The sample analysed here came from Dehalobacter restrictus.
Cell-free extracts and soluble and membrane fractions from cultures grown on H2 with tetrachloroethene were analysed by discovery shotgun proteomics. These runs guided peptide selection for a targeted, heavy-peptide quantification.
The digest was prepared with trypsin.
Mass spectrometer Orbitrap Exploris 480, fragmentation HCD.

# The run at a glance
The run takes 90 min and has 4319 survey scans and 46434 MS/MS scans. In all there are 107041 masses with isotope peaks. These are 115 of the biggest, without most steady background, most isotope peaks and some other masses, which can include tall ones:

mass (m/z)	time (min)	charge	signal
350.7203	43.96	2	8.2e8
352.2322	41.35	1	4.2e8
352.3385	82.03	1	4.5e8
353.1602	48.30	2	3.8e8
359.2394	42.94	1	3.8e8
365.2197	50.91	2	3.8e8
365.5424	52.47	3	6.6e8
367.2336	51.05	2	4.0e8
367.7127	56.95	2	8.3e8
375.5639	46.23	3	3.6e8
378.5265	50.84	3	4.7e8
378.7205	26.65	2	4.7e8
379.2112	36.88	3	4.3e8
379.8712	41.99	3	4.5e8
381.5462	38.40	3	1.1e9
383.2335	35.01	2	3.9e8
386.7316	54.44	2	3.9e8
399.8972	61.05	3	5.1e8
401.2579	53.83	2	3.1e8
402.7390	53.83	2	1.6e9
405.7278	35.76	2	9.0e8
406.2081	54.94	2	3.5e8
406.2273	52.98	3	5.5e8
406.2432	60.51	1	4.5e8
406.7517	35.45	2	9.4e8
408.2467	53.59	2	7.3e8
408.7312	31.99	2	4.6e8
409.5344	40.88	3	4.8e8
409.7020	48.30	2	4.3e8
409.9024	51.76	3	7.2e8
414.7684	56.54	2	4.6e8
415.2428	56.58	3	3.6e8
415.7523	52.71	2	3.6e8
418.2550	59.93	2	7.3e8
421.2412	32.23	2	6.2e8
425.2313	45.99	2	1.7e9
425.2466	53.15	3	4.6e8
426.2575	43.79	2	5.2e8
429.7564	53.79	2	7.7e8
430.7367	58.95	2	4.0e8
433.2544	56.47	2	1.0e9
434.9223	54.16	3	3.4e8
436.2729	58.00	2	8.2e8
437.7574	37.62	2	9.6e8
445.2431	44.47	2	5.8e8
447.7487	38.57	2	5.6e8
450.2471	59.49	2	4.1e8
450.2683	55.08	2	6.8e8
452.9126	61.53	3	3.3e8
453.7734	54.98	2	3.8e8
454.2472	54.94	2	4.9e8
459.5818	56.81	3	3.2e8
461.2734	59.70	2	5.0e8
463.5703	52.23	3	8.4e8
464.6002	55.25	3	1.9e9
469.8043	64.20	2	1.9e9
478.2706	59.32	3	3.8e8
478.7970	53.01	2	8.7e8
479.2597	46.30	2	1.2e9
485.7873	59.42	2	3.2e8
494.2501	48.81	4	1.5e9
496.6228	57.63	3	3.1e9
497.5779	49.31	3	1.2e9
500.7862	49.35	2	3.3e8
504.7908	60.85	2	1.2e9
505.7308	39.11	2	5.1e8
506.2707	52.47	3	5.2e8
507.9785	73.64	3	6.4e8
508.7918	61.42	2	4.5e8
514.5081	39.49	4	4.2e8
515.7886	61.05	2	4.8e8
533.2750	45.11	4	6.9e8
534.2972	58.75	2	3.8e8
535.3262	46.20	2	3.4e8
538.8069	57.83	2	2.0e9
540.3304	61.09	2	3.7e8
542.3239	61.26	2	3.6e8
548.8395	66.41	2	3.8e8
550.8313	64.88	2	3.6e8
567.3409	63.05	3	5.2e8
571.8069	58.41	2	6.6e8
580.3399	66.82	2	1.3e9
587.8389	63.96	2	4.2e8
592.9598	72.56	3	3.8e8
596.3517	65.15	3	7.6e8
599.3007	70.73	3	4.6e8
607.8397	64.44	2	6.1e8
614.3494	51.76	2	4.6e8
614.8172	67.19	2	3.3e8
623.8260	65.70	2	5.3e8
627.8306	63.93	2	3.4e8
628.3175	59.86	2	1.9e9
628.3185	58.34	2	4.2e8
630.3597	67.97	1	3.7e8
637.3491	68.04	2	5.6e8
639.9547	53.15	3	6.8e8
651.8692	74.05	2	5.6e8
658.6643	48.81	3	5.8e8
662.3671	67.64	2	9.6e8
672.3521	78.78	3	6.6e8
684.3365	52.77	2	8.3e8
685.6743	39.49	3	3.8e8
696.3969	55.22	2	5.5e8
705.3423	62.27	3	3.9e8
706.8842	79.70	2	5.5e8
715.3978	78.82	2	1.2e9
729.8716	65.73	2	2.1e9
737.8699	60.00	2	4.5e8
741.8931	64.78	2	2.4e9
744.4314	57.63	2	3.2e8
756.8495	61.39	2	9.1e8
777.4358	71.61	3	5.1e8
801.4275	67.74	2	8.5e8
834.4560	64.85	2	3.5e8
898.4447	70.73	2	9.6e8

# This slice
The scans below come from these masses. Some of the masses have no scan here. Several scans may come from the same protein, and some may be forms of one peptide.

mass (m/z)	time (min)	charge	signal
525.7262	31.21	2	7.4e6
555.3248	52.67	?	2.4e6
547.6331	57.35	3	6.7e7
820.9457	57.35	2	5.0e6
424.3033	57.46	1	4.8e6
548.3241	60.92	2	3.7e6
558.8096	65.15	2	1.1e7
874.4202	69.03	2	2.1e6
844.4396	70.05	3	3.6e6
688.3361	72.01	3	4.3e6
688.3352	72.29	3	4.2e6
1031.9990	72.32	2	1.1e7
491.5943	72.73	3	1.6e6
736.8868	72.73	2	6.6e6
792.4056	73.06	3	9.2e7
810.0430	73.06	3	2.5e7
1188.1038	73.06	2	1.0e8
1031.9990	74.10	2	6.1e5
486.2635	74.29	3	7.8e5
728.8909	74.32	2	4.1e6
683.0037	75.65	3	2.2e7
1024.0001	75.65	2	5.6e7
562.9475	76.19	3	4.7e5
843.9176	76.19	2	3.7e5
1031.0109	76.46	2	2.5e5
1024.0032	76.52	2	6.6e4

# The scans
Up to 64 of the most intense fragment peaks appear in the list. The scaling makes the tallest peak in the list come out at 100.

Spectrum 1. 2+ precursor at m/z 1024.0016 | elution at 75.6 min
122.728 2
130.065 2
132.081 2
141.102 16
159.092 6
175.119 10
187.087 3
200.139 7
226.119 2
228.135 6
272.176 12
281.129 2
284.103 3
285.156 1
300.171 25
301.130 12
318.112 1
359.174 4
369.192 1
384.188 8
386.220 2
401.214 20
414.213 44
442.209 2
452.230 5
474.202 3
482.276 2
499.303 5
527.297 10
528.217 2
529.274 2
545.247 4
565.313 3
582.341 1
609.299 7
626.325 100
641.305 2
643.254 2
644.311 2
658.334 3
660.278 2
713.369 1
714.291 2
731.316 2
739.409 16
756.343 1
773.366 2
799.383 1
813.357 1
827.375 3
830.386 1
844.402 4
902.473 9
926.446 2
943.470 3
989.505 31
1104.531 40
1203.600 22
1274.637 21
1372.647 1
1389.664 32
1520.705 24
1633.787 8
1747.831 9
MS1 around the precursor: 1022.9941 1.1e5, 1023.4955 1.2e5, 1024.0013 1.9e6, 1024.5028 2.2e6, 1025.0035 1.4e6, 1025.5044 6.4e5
Best hit: IWNLMDAVDSYIPQPER
Probability correct: 0.99
Protein: Elongation factor Tu (tuf, A0A857DGL7)
Annotated peaks:
175.119,y1
401.214,y3
529.274,y4
626.325,y5
739.409,y6
902.473,y7
989.505,y8
1104.531,y9
1203.600,y10
1274.637,y11
1389.664,y12
1520.705,y13
1633.787,y14
1747.831,y15
300.171,b2
414.213,b3
527.297,b4
658.334,b5
773.366,b6
844.402,b7
943.470,b8
384.188,y3-NH3
609.299,y5-NH3
1372.647,y12-NH3
641.305,b5-NH3
756.343,b6-NH3
827.375,b7-NH3
926.446,b8-NH3
272.176,a2
386.220,a3
499.303,a4
200.139,NL-CO internal
226.119,PQ internal
228.135,NL internal
301.130,WN internal
318.112,MDA internal
359.174,NLM internal
474.202,NLMD internal
159.092,imm W

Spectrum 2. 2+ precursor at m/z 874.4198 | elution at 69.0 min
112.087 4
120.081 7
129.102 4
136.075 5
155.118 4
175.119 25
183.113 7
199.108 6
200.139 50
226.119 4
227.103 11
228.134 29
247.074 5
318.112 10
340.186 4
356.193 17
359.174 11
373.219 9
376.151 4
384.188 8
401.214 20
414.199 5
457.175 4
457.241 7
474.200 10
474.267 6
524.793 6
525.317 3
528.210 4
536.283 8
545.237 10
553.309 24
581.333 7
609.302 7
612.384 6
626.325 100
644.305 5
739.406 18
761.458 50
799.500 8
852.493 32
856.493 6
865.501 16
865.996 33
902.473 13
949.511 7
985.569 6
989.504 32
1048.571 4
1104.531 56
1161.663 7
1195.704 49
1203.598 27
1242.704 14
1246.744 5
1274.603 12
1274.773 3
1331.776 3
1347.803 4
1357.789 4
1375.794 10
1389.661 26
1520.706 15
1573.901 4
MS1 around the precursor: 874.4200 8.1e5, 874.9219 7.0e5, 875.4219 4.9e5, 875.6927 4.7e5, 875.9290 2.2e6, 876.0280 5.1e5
Against scan 1, the neutral mass is about 299.16 Da lighter. The peaks in common include that scan's y5, y6, y7, y8, y9, y10, y12 and y13. Moved by the same mass: scan 1's b4 to 228.134 (b2 here), b5 to 359.174 (b3 here), b6 to 474.200 (b4 here), b7 to 545.237 (b5 here), b8 to 644.305 (b6 here).
Best hit: NLMDAVDSYIPQPER
Probability correct: 0.99
Protein: Elongation factor Tu (tuf, A0A857DGL7)
Annotated peaks:
175.119,y1
401.214,y3
626.325,y5
739.406,y6
902.473,y7
989.504,y8
1104.531,y9
1203.598,y10
1389.661,y12
1520.706,y13
228.134,b2
359.174,b3
474.200,b4
545.237,b5
644.305,b6
384.188,y3-NH3
609.302,y5-NH3
457.175,b4-NH3
528.210,b5-NH3
200.139,a2
199.108,PE-CO internal
226.119,PQ internal
227.103,PE internal
247.074,MD internal
318.112,MDA internal
112.087,imm R-NH3
136.075,imm Y

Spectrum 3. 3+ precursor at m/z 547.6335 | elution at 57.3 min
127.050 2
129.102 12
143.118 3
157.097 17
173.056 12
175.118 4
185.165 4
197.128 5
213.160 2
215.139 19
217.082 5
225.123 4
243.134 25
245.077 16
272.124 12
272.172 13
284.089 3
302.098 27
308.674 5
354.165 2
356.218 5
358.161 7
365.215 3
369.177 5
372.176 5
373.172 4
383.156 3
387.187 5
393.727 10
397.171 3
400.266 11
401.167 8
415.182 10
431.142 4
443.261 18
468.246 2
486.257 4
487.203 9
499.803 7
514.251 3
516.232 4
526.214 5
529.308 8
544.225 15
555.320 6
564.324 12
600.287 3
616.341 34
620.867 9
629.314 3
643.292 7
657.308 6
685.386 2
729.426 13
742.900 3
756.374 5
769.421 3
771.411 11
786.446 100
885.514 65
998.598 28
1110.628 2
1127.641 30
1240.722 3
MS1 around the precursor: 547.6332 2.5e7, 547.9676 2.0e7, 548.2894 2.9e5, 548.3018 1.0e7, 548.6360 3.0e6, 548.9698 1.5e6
Best hit: VGDEIEIVGLSEKPR
Probability correct: 0.99
Protein: Elongation factor Tu (tuf, A0A857DGL7)
Annotated peaks:
175.118,y1
272.172,y2
400.266,y3
529.308,y4
616.341,y5
308.674,y5^2
729.426,y6
365.215,y6^2
786.446,y7
393.727,y7^2
885.514,y8
443.261,y8^2
998.598,y9
499.803,y9^2
1127.641,y10
564.324,y10^2
1240.722,y11
620.867,y11^2
685.386,y12^2
742.900,y13^2
771.411,y14^2
157.097,b2
272.124,b3
401.167,b4
514.251,b5
643.292,b6
756.374,b7
769.421,y7-NH3
555.320,y10-H2O^2
383.156,b4-H2O
129.102,a2
373.172,a4
486.257,a5
173.056,GD internal
185.165,IV-CO internal
213.160,IV internal
215.139,EI-CO internal
217.082,SE internal
225.123,EI-H2O internal
243.134,EI internal
245.077,DE internal
284.089,GDE-H2O internal
302.098,GDE internal
354.165,EIE-H2O internal
356.218,IEI internal
358.161,DEI internal
372.176,EIE internal
387.187,GLSE internal
415.182,GDEI internal
487.203,DEIE internal

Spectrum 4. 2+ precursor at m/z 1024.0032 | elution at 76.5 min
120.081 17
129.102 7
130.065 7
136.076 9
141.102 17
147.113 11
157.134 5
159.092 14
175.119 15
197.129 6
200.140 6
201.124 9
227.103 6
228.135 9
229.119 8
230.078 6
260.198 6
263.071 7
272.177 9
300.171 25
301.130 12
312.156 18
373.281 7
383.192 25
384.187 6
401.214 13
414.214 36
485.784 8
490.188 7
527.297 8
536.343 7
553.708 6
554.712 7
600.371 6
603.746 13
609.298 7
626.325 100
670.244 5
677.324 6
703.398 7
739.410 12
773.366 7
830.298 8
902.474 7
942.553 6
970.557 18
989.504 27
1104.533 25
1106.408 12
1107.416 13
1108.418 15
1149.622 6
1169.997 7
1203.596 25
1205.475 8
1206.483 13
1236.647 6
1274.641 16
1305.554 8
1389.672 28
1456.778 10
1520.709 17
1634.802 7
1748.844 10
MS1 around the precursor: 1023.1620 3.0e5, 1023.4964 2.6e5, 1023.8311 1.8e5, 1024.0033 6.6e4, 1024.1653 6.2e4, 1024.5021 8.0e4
The same precursor as scan 1. Recurring here: scan 1's y6, y7, y8, y9, y10, y11, y12 and y13.
Best hit: IWNLMDAVDSYIPQPER
Probability correct: 0.99
Protein: Elongation factor Tu (tuf, A0A857DGL7)
Annotated peaks:
175.119,y1
401.214,y3
626.325,y5
739.410,y6
902.474,y7
989.504,y8
1104.533,y9
1203.596,y10
1274.641,y11
1389.672,y12
1520.709,y13
300.171,b2
414.214,b3
527.297,b4
773.366,b6
384.187,y3-NH3
609.298,y5-NH3
272.177,a2
200.140,NL-CO internal
227.103,PE internal
228.135,NL internal
301.130,WN internal
136.076,imm Y
159.092,imm W

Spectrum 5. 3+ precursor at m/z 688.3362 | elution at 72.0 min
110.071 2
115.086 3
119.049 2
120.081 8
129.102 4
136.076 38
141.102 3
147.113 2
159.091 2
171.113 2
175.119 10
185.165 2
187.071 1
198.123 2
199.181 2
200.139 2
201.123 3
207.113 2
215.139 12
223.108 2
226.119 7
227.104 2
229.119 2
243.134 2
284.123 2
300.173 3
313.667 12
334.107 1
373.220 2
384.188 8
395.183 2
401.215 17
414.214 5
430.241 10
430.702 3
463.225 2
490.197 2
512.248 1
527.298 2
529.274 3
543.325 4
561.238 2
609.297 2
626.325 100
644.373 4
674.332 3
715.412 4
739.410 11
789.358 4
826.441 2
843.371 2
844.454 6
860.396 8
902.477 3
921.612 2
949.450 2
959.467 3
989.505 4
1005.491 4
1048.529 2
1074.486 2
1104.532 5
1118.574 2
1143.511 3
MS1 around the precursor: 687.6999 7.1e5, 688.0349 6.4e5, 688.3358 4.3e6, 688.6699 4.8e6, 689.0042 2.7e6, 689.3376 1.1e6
Against scan 4, this peptide measures about 15.99 Da heavier. Shared peaks include scan 4's b4, y1, y3, y5, y6, y7, y8 and y9. Shifted by that mass: scan 4's b6 to 789.358.
Best hit: IWNLM(ox)DAVDSYIPQPER
Probability correct: 0.99
Protein: Elongation factor Tu (tuf, A0A857DGL7)
Annotated peaks:
175.119,y1
401.215,y3
529.274,y4
626.325,y5
313.667,y5^2
739.410,y6
902.477,y7
989.505,y8
1104.532,y9
300.173,b2
414.214,b3
527.298,b4
674.332,b5
789.358,b6
860.396,b7
959.467,b8
1074.486,b9
384.188,y3-NH3
512.248,y4-NH3
609.297,y5-NH3
843.371,b7-NH3
1143.511,b10-H2O
171.113,AV internal
187.071,DA internal
198.123,PQ-CO internal
226.119,PQ internal
227.104,PE internal
334.107,M(ox)DA internal
490.197,NLM(ox)D internal
136.076,imm Y
159.091,imm W

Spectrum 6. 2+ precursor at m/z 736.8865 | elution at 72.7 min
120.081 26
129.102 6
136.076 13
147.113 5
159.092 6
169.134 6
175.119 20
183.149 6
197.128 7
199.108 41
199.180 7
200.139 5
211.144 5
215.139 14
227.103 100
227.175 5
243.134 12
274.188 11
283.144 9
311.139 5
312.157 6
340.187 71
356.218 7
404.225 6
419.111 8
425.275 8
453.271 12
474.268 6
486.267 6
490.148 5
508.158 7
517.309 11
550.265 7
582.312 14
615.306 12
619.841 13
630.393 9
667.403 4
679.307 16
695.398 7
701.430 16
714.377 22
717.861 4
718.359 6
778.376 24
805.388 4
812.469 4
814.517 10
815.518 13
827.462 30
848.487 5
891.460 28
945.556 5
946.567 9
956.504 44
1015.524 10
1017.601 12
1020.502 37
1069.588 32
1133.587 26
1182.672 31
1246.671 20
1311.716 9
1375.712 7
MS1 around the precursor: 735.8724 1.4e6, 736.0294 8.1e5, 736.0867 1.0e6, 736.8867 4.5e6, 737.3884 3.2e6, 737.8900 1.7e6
Best hit: PELLELVEM(ox)EVR
Probability correct: 0.99
Protein: Elongation factor Tu (tuf, A0A857DGL7)
Annotated peaks:
175.119,y1
274.188,y2
550.265,y4
679.307,y5
778.376,y6
891.460,y7
1020.502,y8
1133.587,y9
1246.671,y10
1375.712,y11
227.103,b2
340.187,b3
453.271,b4
582.312,b5
695.398,b6
486.267,y4-CH4SO
615.306,y5-CH4SO
714.377,y6-CH4SO
827.462,y7-CH4SO
956.504,y8-CH4SO
1069.588,y9-CH4SO
1182.672,y10-CH4SO
1311.716,y11-CH4SO
199.108,a2
425.275,a4
667.403,a6
199.180,LL-CO internal
215.139,EL-CO internal
227.175,LL internal
243.134,EL internal
356.218,ELL internal

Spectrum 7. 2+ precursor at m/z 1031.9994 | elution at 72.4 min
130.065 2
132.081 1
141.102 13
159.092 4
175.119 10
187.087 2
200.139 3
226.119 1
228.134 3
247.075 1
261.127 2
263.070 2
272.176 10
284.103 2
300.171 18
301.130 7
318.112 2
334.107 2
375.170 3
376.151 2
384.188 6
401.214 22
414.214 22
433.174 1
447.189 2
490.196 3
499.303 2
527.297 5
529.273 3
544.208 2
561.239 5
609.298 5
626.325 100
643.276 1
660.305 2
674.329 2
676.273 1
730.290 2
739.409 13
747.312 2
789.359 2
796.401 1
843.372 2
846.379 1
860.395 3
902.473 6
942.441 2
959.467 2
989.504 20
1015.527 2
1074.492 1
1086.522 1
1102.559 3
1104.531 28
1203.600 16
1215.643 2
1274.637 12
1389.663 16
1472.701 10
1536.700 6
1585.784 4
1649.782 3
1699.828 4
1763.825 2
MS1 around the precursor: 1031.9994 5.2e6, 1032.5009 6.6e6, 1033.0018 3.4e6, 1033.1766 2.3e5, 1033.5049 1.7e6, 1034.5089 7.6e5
Same neutral mass as scan 5, in a different charge state and at about the same time. Shared peaks include scan 5's y1, y3, y4, y5, y6, y7, y8 and y9.
Best hit: IWNLM(ox)DAVDSYIPQPER
Probability correct: 0.99
Protein: Elongation factor Tu (tuf, A0A857DGL7)
Annotated peaks:
175.119,y1
401.214,y3
529.273,y4
626.325,y5
739.409,y6
902.473,y7
989.504,y8
1104.531,y9
1203.600,y10
1274.637,y11
1389.663,y12
1536.700,y13
1649.782,y14
1763.825,y15
300.171,b2
414.214,b3
527.297,b4
674.329,b5
789.359,b6
860.395,b7
959.467,b8
1074.492,b9
384.188,y3-NH3
609.298,y5-NH3
1086.522,y9-H2O
1472.701,y13-CH4SO
1585.784,y14-CH4SO
1699.828,y15-CH4SO
796.401,b7-CH4SO
843.372,b7-NH3
942.441,b8-NH3
272.176,a2
499.303,a4
200.139,NL-CO internal
226.119,PQ internal
228.134,NL internal
261.127,LM(ox) internal
263.070,M(ox)D internal
301.130,WN internal
334.107,M(ox)DA internal
375.170,NLM(ox) internal
376.151,LM(ox)D internal
433.174,M(ox)DAV internal
447.189,LM(ox)DA internal
490.196,NLM(ox)D internal
159.092,imm W

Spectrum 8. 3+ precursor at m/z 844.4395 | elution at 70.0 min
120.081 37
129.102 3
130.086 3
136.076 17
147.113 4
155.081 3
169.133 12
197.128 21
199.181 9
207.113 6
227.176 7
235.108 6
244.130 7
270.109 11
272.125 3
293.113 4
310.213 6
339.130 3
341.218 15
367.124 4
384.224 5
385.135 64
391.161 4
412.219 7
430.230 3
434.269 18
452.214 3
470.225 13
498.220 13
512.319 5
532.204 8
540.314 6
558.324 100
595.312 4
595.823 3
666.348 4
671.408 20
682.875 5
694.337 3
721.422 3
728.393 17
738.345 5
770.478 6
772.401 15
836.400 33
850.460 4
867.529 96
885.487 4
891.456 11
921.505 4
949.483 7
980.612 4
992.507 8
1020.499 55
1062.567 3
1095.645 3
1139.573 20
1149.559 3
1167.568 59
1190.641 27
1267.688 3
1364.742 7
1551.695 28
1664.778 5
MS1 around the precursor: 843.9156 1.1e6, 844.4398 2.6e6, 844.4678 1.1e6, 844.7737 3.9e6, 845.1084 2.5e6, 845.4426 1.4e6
Best hit: RELLSEYEFPGDDIPVIPGSGLK
Probability correct: 0.99
Protein: Elongation factor Tu (tuf, A0A857DGL7)
Annotated peaks:
147.113,y1
558.324,y6
671.408,y7
770.478,y8
867.529,y9
434.269,y9^2
980.612,y10
1095.645,y11
1267.688,y13
1364.742,y14
682.875,y14^2
512.319,b4
728.393,b6
891.456,b7
1020.499,b8
1167.568,b9
1551.695,b13
1664.778,b14
129.102,y1-H2O
130.086,y1-NH3
540.314,y6-H2O
1149.559,b9-H2O
992.507,a8
1139.573,a9
155.081,PG internal
169.133,PV-CO internal
197.128,PV internal
199.181,LL-CO internal
227.176,LL internal
270.109,PGD internal
293.113,EY internal
310.213,IPV internal
385.135,PGDD internal
412.219,PGSGL internal
498.220,PGDDI internal
120.081,imm F
136.076,imm Y

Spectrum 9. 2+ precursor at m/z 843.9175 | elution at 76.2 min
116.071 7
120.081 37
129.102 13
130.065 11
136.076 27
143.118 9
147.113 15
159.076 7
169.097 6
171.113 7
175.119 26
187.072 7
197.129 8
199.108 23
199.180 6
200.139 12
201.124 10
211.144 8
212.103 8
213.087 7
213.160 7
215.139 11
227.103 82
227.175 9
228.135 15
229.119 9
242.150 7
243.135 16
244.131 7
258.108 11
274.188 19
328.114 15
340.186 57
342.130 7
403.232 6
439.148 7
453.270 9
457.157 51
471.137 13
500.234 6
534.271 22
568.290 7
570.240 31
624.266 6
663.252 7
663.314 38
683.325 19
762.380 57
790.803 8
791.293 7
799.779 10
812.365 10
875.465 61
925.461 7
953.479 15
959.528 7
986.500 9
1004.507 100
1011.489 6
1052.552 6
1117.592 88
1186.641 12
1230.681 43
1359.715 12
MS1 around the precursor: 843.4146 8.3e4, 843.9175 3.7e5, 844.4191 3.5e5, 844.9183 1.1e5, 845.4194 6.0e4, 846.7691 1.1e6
Best hit: DDPELLELVEMEVR
Probability correct: 0.99
Protein: Elongation factor Tu (tuf, A0A857DGL7)
Annotated peaks:
175.119,y1
274.188,y2
403.232,y3
534.271,y4
663.314,y5
762.380,y6
875.465,y7
1004.507,y8
1117.592,y9
1230.681,y10
1359.715,y11
328.114,b3
457.157,b4
570.240,b5
683.325,b6
812.365,b7
986.500,y8-H2O
439.148,b4-H2O
199.108,PE-CO internal
199.180,LL-CO internal
201.124,VE-CO internal
213.087,DP internal
213.160,LV internal
215.139,EL-CO internal
227.103,PE internal
227.175,LL internal
229.119,VE internal
243.135,EL internal
340.186,PEL internal
342.130,DPE internal
453.270,PELL internal

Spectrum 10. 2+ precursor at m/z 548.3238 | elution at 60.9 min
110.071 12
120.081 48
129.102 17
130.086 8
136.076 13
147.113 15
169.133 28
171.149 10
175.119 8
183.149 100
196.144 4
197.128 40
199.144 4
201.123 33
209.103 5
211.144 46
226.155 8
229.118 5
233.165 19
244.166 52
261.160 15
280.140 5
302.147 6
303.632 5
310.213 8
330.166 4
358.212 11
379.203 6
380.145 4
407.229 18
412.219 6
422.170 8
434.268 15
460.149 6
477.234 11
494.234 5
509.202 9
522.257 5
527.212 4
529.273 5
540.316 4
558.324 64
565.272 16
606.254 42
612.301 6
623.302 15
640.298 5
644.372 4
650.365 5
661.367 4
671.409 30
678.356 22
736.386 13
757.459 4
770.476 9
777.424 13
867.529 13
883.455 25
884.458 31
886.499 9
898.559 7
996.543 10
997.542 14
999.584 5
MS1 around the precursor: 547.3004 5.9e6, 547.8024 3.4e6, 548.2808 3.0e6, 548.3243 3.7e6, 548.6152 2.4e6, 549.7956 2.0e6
Against scan 8, this peptide measures about 1435.66 Da lighter. Recurring here: scan 8's y1, y6, y7, y8, y9 and y9^2. Moved by the same mass: scan 8's b14 to 229.118 (b2 here).
Best hit: DIPVIPGSGLK
Probability correct: 0.99
Protein: Elongation factor Tu (tuf, A0A857DGL7)
Annotated peaks:
147.113,y1
558.324,y6
671.409,y7
770.476,y8
867.529,y9
434.268,y9^2
229.118,b2
129.102,y1-H2O
130.086,y1-NH3
540.316,y6-H2O
407.229,b4-H2O
201.123,a2
310.213,IPV internal
412.219,PGSGL internal

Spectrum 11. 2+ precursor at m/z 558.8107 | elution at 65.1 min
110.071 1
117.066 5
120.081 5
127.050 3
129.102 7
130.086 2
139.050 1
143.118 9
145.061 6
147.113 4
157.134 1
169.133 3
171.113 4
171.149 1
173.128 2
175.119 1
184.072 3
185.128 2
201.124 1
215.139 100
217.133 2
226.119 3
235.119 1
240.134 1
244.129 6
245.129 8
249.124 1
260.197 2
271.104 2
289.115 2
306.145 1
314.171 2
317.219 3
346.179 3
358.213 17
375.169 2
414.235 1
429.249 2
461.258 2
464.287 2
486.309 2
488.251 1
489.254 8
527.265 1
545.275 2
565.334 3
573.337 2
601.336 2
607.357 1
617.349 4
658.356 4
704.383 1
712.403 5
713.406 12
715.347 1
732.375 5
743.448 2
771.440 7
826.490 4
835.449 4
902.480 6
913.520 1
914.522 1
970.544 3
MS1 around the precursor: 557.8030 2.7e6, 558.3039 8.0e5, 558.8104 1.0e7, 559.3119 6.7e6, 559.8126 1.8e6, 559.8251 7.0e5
Best hit: AVDKPFLMPV
Probability correct: 0.98
Protein: Elongation factor Tu (tuf, A0A857DGL7)
Annotated peaks:
215.139,y2
346.179,y3
171.113,b2
414.235,b4
658.356,b6
771.440,b7
902.480,b8
143.118,a2
743.448,a7
217.133,PF-CO internal
244.129,DK internal
245.129,PF internal
358.213,PFL internal
486.309,KPFL internal
488.251,DKPF internal
489.254,PFLM internal
120.081,imm F

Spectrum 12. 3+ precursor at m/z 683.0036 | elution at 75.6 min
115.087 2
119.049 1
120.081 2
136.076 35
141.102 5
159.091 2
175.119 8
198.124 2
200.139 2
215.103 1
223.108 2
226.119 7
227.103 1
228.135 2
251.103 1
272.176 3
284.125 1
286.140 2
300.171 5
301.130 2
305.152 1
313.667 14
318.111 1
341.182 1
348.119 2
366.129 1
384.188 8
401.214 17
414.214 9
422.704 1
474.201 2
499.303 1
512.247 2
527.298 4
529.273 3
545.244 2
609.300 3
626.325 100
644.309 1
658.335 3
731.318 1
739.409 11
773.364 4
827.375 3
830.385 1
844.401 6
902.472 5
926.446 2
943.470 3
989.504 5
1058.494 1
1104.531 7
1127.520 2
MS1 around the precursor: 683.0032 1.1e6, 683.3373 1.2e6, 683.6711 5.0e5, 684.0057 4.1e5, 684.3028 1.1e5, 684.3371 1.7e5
Same neutral mass as scan 1, in a different charge state and at about the same time. The peaks in common include that scan's y1, y3, y4, y5, y6, y7, y8 and y9.
Best hit: IWNLMDAVDSYIPQPER
Probability correct: 0.99
Protein: Elongation factor Tu (tuf, A0A857DGL7)
Annotated peaks:
175.119,y1
401.214,y3
529.273,y4
626.325,y5
313.667,y5^2
739.409,y6
902.472,y7
989.504,y8
1104.531,y9
300.171,b2
414.214,b3
527.298,b4
658.335,b5
773.364,b6
844.401,b7
943.470,b8
1058.494,b9
384.188,y3-NH3
512.247,y4-NH3
609.300,y5-NH3
305.152,y5-NH3^2
827.375,b7-NH3
926.446,b8-NH3
1127.520,b10-H2O
272.176,a2
499.303,a4
198.124,PQ-CO internal
200.139,NL-CO internal
215.103,VD internal
223.108,SY-CO internal
226.119,PQ internal
227.103,PE internal
228.135,NL internal
251.103,SY internal
286.140,DAV internal
301.130,WN internal
318.111,MDA internal
348.119,DSY-H2O internal
366.129,DSY internal
474.201,NLMD internal
136.076,imm Y
159.091,imm W

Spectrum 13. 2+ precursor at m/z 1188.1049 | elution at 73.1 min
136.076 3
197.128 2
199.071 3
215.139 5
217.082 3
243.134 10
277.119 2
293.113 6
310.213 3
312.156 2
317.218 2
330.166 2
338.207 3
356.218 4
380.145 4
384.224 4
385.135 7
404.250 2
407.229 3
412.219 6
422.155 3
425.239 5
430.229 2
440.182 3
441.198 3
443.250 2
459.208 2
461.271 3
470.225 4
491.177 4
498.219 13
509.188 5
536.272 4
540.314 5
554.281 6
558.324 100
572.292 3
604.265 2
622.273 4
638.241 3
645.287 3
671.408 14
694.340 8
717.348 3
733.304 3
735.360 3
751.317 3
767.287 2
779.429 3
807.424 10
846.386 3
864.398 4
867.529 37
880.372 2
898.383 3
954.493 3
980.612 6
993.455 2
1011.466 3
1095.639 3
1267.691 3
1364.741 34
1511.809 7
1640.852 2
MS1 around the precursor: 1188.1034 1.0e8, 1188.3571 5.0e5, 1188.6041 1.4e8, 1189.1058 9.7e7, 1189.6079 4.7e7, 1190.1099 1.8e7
Compared with scan 8, this peptide measures about 156.10 Da lighter. Shared peaks include scan 8's y6, y7, y9, y10, y11, y13 and y14. Moved by the same mass: scan 8's b4 to 356.218 (b3 here), b6 to 572.292 (b5 here), b7 to 735.360 (b6 here), b8 to 864.398 (b7 here), b9 to 1011.466 (b8 here).
Best hit: ELLSEYEFPGDDIPVIPGSGLK
Probability correct: 0.99
Protein: Elongation factor Tu (tuf, A0A857DGL7)
Annotated peaks:
317.218,y3
404.250,y4
461.271,y5
558.324,y6
671.408,y7
867.529,y9
980.612,y10
1095.639,y11
1267.691,y13
1364.741,y14
1511.809,y15
1640.852,y16
243.134,b2
356.218,b3
443.250,b4
572.292,b5
735.360,b6
864.398,b7
1011.466,b8
540.314,y6-H2O
338.207,b3-H2O
425.239,b4-H2O
554.281,b5-H2O
717.348,b6-H2O
846.386,b7-H2O
993.455,b8-H2O
215.139,a2
197.128,PV internal
199.071,SE-H2O internal
217.082,SE internal
277.119,EF internal
293.113,EY internal
310.213,IPV internal
312.156,LSE-H2O internal
330.166,LSE internal
380.145,SEY internal
385.135,PGDD internal
412.219,PGSGL internal
422.155,EYE internal
440.182,YEF internal
441.198,DDIP internal
498.219,PGDDI internal
509.188,SEYE internal
136.076,imm Y

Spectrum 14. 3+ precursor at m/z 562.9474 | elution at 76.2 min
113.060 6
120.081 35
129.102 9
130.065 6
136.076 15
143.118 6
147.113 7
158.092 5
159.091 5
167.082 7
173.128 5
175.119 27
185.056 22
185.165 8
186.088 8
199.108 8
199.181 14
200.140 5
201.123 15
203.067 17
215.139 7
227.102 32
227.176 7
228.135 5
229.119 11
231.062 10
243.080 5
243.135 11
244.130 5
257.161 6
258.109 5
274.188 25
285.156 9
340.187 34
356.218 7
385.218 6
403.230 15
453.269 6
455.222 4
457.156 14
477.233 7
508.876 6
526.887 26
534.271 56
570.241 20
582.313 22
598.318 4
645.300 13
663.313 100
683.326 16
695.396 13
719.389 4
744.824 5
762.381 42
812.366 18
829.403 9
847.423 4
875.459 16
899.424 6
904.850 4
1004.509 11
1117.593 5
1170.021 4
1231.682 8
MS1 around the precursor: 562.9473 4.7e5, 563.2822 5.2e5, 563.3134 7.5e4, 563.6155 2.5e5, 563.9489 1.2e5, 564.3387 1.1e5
Same neutral mass as scan 9, in a different charge state and at about the same time. The peaks in common include scan 9's y2, y3, y4, y5, y6, y7, y8 and y9.
Best hit: DDPELLELVEMEVR
Probability correct: 0.99
Protein: Elongation factor Tu (tuf, A0A857DGL7)
Annotated peaks:
175.119,y1
274.188,y2
403.230,y3
534.271,y4
663.313,y5
762.381,y6
875.459,y7
1004.509,y8
1117.593,y9
231.062,b2
457.156,b4
570.241,b5
683.326,b6
812.366,b7
158.092,y1-NH3
257.161,y2-NH3
385.218,y3-H2O
645.300,y5-H2O
203.067,a2
199.108,PE-CO internal
199.181,LL-CO internal
201.123,VE-CO internal
215.139,EL-CO internal
227.102,PE internal
227.176,LL internal
229.119,VE internal
243.135,EL internal
340.187,PEL internal
356.218,ELL internal
453.269,PELL internal
582.313,PELLE internal
695.396,PELLEL internal

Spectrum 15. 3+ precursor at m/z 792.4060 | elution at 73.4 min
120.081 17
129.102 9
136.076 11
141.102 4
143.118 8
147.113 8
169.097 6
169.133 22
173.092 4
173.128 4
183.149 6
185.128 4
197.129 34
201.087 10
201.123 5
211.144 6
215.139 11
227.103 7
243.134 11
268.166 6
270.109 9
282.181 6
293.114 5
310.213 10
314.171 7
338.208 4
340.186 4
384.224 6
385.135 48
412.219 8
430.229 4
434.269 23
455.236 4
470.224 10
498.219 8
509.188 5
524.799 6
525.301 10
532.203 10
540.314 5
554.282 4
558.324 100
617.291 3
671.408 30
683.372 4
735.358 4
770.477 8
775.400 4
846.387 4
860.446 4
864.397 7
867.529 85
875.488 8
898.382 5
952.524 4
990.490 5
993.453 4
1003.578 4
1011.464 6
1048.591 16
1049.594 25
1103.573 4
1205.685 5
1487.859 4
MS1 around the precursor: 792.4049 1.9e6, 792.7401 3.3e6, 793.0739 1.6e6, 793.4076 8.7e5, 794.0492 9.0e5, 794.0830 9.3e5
The same neutral mass as scan 13, in a different charge state and at about the same time. The peaks in common include that scan's b2, b6, b7, b8, y6, y7 and y9.
Best hit: ELLSEYEFPGDDIPVIPGSGLK
Probability correct: 0.90
Protein: Elongation factor Tu (tuf, A0A857DGL7)
Annotated peaks:
147.113,y1
558.324,y6
671.408,y7
770.477,y8
867.529,y9
434.269,y9^2
243.134,b2
735.358,b6
864.397,b7
1011.464,b8
129.102,y1-H2O
540.314,y6-H2O
338.208,b3-H2O
554.282,b5-H2O
846.387,b7-H2O
993.453,b8-H2O
215.139,a2
169.133,PV-CO internal
173.128,LS-CO internal
183.149,IP-CO internal
197.129,PV internal
201.123,LS internal
211.144,IP internal
268.166,IPG internal
270.109,PGD internal
293.114,EY internal
310.213,IPV internal
385.135,PGDD internal
412.219,PGSGL internal
498.219,PGDDI internal
509.188,SEYE internal
120.081,imm F
136.076,imm Y

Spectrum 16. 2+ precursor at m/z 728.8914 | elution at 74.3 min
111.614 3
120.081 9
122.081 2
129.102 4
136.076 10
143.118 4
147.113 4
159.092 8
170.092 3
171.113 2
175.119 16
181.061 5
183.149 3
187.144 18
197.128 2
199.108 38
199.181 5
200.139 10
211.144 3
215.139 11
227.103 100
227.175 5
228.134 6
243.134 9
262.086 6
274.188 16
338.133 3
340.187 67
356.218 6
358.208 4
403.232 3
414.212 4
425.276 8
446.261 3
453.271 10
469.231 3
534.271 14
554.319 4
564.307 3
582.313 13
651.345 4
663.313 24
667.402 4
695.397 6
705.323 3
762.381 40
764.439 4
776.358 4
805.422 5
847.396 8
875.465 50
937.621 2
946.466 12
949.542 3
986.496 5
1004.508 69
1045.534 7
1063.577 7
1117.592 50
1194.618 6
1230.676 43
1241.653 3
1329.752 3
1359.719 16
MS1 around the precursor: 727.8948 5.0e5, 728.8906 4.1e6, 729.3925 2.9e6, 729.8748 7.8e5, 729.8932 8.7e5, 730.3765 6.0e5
Relative to scan 6, this peptide measures about 15.99 Da lighter. Recurring here: scan 6's b2, b3, b4, b5, b6, y1 and y2. Shifted by that mass: that scan's y4 to 534.271, y5 to 663.313, y6 to 762.381, y7 to 875.465, y8 to 1004.508.
Best hit: PELLELVEMEVR
Probability correct: 0.99
Protein: Elongation factor Tu (tuf, A0A857DGL7)
Annotated peaks:
175.119,y1
274.188,y2
403.232,y3
534.271,y4
663.313,y5
762.381,y6
875.465,y7
1004.508,y8
1117.592,y9
1230.676,y10
1359.719,y11
227.103,b2
340.187,b3
453.271,b4
582.313,b5
695.397,b6
986.496,y8-H2O
564.307,b5-H2O
199.108,a2
425.276,a4
554.319,a5
667.402,a6
199.181,LL-CO internal
215.139,EL-CO internal
227.175,LL internal
243.134,EL internal
356.218,ELL internal

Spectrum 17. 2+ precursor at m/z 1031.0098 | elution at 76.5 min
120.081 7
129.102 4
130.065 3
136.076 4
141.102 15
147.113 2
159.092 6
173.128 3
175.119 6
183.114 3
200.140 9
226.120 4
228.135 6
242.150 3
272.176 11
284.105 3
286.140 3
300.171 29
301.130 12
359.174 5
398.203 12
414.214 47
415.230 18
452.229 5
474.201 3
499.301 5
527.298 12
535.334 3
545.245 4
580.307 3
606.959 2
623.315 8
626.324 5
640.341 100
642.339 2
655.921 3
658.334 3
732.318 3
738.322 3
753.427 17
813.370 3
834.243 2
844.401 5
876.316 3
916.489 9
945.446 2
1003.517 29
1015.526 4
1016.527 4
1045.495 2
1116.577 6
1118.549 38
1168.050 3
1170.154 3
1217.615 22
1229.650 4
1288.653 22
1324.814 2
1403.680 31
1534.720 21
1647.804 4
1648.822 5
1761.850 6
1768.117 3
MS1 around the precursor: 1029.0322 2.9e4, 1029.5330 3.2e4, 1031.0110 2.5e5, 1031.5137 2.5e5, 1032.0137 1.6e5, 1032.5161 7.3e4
Compared with scan 4, the neutral mass is about 14.01 Da heavier. Recurring here: scan 4's b2, b3, b4 and y1. Moved by the same mass: that scan's y3 to 415.230, y5 to 640.341, y6 to 753.427, y7 to 916.489, y8 to 1003.517.
Best hit: IWNLMDAVDSYIPQPE(me)R
Probability correct: 0.90
Protein: Elongation factor Tu (tuf, A0A857DGL7)
Annotated peaks:
175.119,y1
415.230,y3
640.341,y5
753.427,y6
916.489,y7
1003.517,y8
1118.549,y9
1217.615,y10
1288.653,y11
1403.680,y12
1534.720,y13
1647.804,y14
1761.850,y15
300.171,b2
414.214,b3
527.298,b4
658.334,b5
844.401,b7
398.203,y3-NH3
623.315,y5-NH3
272.176,a2
499.301,a4
200.140,NL-CO internal
226.120,PQ internal
228.135,NL internal
286.140,DAV internal
301.130,WN internal
359.174,NLM internal
474.201,NLMD internal
136.076,imm Y
159.092,imm W

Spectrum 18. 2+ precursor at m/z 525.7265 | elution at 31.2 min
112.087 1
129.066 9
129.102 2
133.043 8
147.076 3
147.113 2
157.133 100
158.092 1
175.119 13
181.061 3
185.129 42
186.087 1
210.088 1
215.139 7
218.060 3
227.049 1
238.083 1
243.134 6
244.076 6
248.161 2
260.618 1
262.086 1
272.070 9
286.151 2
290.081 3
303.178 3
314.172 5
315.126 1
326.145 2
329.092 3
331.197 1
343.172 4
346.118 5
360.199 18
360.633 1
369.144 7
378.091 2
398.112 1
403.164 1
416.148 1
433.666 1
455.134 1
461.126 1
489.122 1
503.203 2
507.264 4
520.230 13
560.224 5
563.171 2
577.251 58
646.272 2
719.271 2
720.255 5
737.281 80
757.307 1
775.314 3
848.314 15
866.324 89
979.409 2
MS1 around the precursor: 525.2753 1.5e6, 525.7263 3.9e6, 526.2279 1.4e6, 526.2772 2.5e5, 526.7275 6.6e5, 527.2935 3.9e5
Best hit: ALEC(cam)GC(cam)GQR
Probability correct: 0.99
Protein: Elongation factor Tu (tuf, A0A857DGL7)
Annotated peaks:
175.119,y1
303.178,y2
360.199,y3
520.230,y4
260.618,y4^2
577.251,y5
737.281,y6
369.144,y6^2
866.324,y7
433.666,y7^2
979.409,y8
185.129,b2
314.172,b3
158.092,y1-NH3
286.151,y2-NH3
343.172,y3-NH3
503.203,y4-NH3
560.224,y5-NH3
720.255,y6-NH3
360.633,y6-NH3^2
848.314,y7-H2O
157.133,a2
186.087,GQ internal
215.139,LE-CO internal
218.060,C(cam)G internal
243.134,LE internal
262.086,EC(cam)-CO internal
272.070,EC(cam)-H2O internal
290.081,EC(cam) internal
346.118,C(cam)GQ internal
378.091,C(cam)GC(cam) internal
403.164,LEC(cam) internal
112.087,imm R-NH3
133.043,imm C(cam)

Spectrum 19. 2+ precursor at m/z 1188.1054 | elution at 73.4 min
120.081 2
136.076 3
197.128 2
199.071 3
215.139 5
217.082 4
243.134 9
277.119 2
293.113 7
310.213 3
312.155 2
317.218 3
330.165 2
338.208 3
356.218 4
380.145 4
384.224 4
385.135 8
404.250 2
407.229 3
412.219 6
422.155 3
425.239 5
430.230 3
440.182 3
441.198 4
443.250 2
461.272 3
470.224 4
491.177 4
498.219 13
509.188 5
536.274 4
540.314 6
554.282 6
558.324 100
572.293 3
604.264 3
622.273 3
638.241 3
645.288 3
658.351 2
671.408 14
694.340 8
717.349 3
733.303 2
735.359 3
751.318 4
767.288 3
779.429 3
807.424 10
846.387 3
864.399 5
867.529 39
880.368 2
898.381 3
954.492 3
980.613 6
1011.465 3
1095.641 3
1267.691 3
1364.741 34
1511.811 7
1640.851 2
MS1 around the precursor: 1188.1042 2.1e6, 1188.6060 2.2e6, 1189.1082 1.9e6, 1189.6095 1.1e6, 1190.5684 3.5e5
Same neutral mass as scan 15, at another charge and at about the same time. The peaks in common include scan 15's b2, b6, b7, b8, y6, y7 and y9.
Best hit: ELLSEYEFPGDDIPVIPGSGLK
Probability correct: 0.99
Protein: Elongation factor Tu (tuf, A0A857DGL7)
Annotated peaks:
317.218,y3
404.250,y4
461.272,y5
558.324,y6
671.408,y7
867.529,y9
980.613,y10
1095.641,y11
1267.691,y13
1364.741,y14
1511.811,y15
1640.851,y16
243.134,b2
356.218,b3
443.250,b4
572.293,b5
735.359,b6
864.399,b7
1011.465,b8
540.314,y6-H2O
338.208,b3-H2O
425.239,b4-H2O
554.282,b5-H2O
717.349,b6-H2O
846.387,b7-H2O
215.139,a2
197.128,PV internal
199.071,SE-H2O internal
217.082,SE internal
277.119,EF internal
293.113,EY internal
310.213,IPV internal
312.155,LSE-H2O internal
330.165,LSE internal
380.145,SEY internal
385.135,PGDD internal
412.219,PGSGL internal
422.155,EYE internal
440.182,YEF internal
441.198,DDIP internal
498.219,PGDDI internal
509.188,SEYE internal
120.081,imm F
136.076,imm Y

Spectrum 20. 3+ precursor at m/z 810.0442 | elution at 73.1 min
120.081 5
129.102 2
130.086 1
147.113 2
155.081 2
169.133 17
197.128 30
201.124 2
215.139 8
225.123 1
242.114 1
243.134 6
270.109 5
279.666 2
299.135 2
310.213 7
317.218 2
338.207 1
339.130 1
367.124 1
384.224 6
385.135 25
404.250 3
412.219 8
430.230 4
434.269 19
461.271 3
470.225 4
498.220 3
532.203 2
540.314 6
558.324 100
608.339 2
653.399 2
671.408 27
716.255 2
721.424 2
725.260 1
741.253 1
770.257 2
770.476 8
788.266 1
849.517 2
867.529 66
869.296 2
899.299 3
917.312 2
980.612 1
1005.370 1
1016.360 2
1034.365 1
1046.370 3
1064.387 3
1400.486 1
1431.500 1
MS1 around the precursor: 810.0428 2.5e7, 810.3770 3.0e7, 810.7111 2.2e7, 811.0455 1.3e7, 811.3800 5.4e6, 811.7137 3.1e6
Against scan 19, this peptide measures about 52.91 Da heavier. The peaks in common include that scan's b2, y3, y4, y5, y6, y7, y9 and y10. Moved by the same mass: that scan's b6 to 788.266, b7 to 917.312, b8 to 1064.387.
Best hit: ELLSEYEFPGDDIPVIPGSGLK with an iron(III) ion in place of three protons (+52.911 Da) (unlocalised)
Probability correct: 0.90
Protein: Elongation factor Tu (tuf, A0A857DGL7)
Annotated peaks:
147.113,y1
317.218,y3
404.250,y4
461.271,y5
558.324,y6
279.666,y6^2
671.408,y7
770.476,y8
867.529,y9
434.269,y9^2
980.612,y10
243.134,b2
788.266,b6
917.312,b7
1064.387,b8
129.102,y1-H2O
130.086,y1-NH3
540.314,y6-H2O
653.399,y7-H2O
849.517,y9-H2O
225.123,b2-H2O
338.207,b3-H2O
770.257,b6-H2O
899.299,b7-H2O
1046.370,b8-H2O
215.139,a2
155.081,PG internal
169.133,PV-CO internal
197.128,PV internal
201.124,LS internal
242.114,PGS internal
270.109,PGD internal
299.135,PGSG internal
310.213,IPV internal
385.135,PGDD internal
412.219,PGSGL internal
498.220,PGDDI internal
120.081,imm F

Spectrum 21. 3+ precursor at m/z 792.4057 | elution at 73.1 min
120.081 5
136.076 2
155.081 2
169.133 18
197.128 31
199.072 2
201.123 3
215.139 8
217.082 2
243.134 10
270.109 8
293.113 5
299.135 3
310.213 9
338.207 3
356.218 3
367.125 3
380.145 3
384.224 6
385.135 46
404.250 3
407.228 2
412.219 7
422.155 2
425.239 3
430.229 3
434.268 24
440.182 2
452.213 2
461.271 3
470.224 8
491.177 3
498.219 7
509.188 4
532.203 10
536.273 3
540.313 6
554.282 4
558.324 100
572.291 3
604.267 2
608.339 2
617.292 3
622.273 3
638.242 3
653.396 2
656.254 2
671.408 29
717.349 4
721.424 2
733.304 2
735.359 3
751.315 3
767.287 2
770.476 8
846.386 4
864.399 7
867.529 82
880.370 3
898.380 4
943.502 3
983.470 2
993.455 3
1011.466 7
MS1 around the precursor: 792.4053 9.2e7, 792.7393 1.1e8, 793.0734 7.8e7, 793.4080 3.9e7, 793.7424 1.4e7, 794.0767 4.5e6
Same neutral mass as scan 13, at another charge and at about the same time. The peaks in common include scan 13's b6, b7, b8, y4, y5, y6, y7 and y9.
Best hit: ELLSEYEFPGDDIPVIPGSGLK
Probability correct: 0.99
Protein: Elongation factor Tu (tuf, A0A857DGL7)
Annotated peaks:
404.250,y4
461.271,y5
558.324,y6
671.408,y7
770.476,y8
867.529,y9
434.268,y9^2
243.134,b2
356.218,b3
572.291,b5
735.359,b6
864.399,b7
1011.466,b8
540.313,y6-H2O
653.396,y7-H2O
338.207,b3-H2O
425.239,b4-H2O
554.282,b5-H2O
717.349,b6-H2O
846.386,b7-H2O
993.455,b8-H2O
215.139,a2
983.470,a8
155.081,PG internal
169.133,PV-CO internal
197.128,PV internal
199.072,SE-H2O internal
201.123,LS internal
217.082,SE internal
270.109,PGD internal
293.113,EY internal
299.135,PGSG internal
310.213,IPV internal
380.145,SEY internal
385.135,PGDD internal
412.219,PGSGL internal
422.155,EYE internal
440.182,YEF internal
498.219,PGDDI internal
509.188,SEYE internal
120.081,imm F
136.076,imm Y

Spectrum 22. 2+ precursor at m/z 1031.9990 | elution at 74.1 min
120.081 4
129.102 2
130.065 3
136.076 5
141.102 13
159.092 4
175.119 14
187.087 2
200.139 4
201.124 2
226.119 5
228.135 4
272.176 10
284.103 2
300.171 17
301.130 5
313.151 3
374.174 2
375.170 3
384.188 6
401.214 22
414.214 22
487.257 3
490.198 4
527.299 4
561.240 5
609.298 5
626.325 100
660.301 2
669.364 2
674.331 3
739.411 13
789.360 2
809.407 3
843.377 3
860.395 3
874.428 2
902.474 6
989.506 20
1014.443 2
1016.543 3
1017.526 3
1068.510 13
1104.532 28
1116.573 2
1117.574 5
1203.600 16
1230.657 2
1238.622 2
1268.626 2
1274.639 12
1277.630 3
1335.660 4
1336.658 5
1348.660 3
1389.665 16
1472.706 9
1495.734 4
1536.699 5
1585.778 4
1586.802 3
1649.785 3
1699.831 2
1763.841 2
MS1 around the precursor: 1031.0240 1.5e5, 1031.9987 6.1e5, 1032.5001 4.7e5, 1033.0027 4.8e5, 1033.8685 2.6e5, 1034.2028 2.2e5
The same precursor as scan 7, but 2 min later. The peaks in common include scan 7's y8, y9, y10, y11, y12, y13, y14 and y15.
Best hit: IWNLM(ox)DAVDSYIPQPER
Probability correct: 0.99
Protein: Elongation factor Tu (tuf, A0A857DGL7)
Annotated peaks:
175.119,y1
401.214,y3
626.325,y5
739.411,y6
902.474,y7
989.506,y8
1104.532,y9
1203.600,y10
1274.639,y11
1389.665,y12
1536.699,y13
1649.785,y14
1763.841,y15
300.171,b2
414.214,b3
527.299,b4
674.331,b5
789.360,b6
860.395,b7
384.188,y3-NH3
609.298,y5-NH3
1472.706,y13-CH4SO
1585.778,y14-CH4SO
1699.831,y15-CH4SO
843.377,b7-NH3
272.176,a2
200.139,NL-CO internal
226.119,PQ internal
228.135,NL internal
301.130,WN internal
375.170,NLM(ox) internal
490.198,NLM(ox)D internal
136.076,imm Y
159.092,imm W

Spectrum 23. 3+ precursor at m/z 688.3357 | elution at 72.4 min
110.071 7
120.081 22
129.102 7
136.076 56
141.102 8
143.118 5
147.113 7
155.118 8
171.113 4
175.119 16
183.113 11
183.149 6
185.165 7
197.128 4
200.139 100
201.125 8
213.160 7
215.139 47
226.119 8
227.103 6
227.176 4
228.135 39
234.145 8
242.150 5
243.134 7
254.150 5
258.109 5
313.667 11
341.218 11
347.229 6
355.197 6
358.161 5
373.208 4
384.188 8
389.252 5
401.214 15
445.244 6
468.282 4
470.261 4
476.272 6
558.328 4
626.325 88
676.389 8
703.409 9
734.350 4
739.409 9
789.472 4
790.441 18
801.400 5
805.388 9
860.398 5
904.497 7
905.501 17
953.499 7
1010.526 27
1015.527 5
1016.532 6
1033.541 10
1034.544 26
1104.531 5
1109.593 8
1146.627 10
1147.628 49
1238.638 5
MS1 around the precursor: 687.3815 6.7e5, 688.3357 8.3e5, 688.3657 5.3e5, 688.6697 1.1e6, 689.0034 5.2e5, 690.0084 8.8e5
The same neutral mass as scan 7, at another charge and at about the same time. Shared peaks include that scan's b7, y1, y3, y5, y6 and y9.
Best hit: IWNLM(ox)DAVDSYIPQPER
Probability correct: 0.90
Protein: Elongation factor Tu (tuf, A0A857DGL7)
Annotated peaks:
175.119,y1
401.214,y3
626.325,y5
313.667,y5^2
739.409,y6
1104.531,y9
860.398,b7
384.188,y3-NH3
136.076,imm Y
Probably mixed in: GTITIVIQEVGYSSNLITR/3 at m/z 688.72, with b4 373.208, y3 389.252, y6 703.409, y7 790.441, y8 953.499, y9 1010.526, y10 1109.593, y11 1238.638

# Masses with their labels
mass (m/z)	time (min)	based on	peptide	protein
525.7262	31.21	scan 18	ALEC(cam)GC(cam)GQR	tuf
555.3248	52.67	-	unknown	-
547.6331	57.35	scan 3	VGDEIEIVGLSEKPR	tuf
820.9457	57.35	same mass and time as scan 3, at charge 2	VGDEIEIVGLSEKPR	tuf
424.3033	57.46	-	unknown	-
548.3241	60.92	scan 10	DIPVIPGSGLK	tuf
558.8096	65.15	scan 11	AVDKPFLMPV	tuf
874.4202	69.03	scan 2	NLMDAVDSYIPQPER	tuf
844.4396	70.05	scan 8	RELLSEYEFPGDDIPVIPGSGLK	tuf
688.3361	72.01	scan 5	IWNLM(ox)DAVDSYIPQPER	tuf
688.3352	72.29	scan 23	IWNLM(ox)DAVDSYIPQPER	tuf
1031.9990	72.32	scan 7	IWNLM(ox)DAVDSYIPQPER	tuf
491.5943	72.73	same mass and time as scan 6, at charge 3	PELLELVEM(ox)EVR	tuf
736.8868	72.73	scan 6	PELLELVEM(ox)EVR	tuf
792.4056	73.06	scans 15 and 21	ELLSEYEFPGDDIPVIPGSGLK	tuf
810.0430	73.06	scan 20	ELLSEYEFPGDDIPVIPGSGLK with an iron(III) ion in place of three protons (+52.911 Da); the site is not settled	tuf
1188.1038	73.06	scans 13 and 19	ELLSEYEFPGDDIPVIPGSGLK	tuf
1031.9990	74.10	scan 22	IWNLM(ox)DAVDSYIPQPER	tuf
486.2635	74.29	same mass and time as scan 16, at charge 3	PELLELVEMEVR	tuf
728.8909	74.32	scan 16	PELLELVEMEVR	tuf
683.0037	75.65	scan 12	IWNLMDAVDSYIPQPER	tuf
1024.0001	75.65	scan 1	IWNLMDAVDSYIPQPER	tuf
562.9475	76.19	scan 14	DDPELLELVEMEVR	tuf
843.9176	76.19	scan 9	DDPELLELVEMEVR	tuf
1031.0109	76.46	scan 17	IWNLMDAVDSYIPQPE(me)R	tuf
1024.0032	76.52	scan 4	IWNLMDAVDSYIPQPER	tuf

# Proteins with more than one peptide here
- Scans 1, 2, 3, 4, 5, 6, 7, 8, 9, 10, 11, 12, 13, 14, 15, 16, 17, 18, 19, 20, 21, 22 and 23: 10 peptides of Elongation factor Tu (tuf, A0A857DGL7). These scans cover residues 142-186, 194-220 and 244-258 of its 400 residues.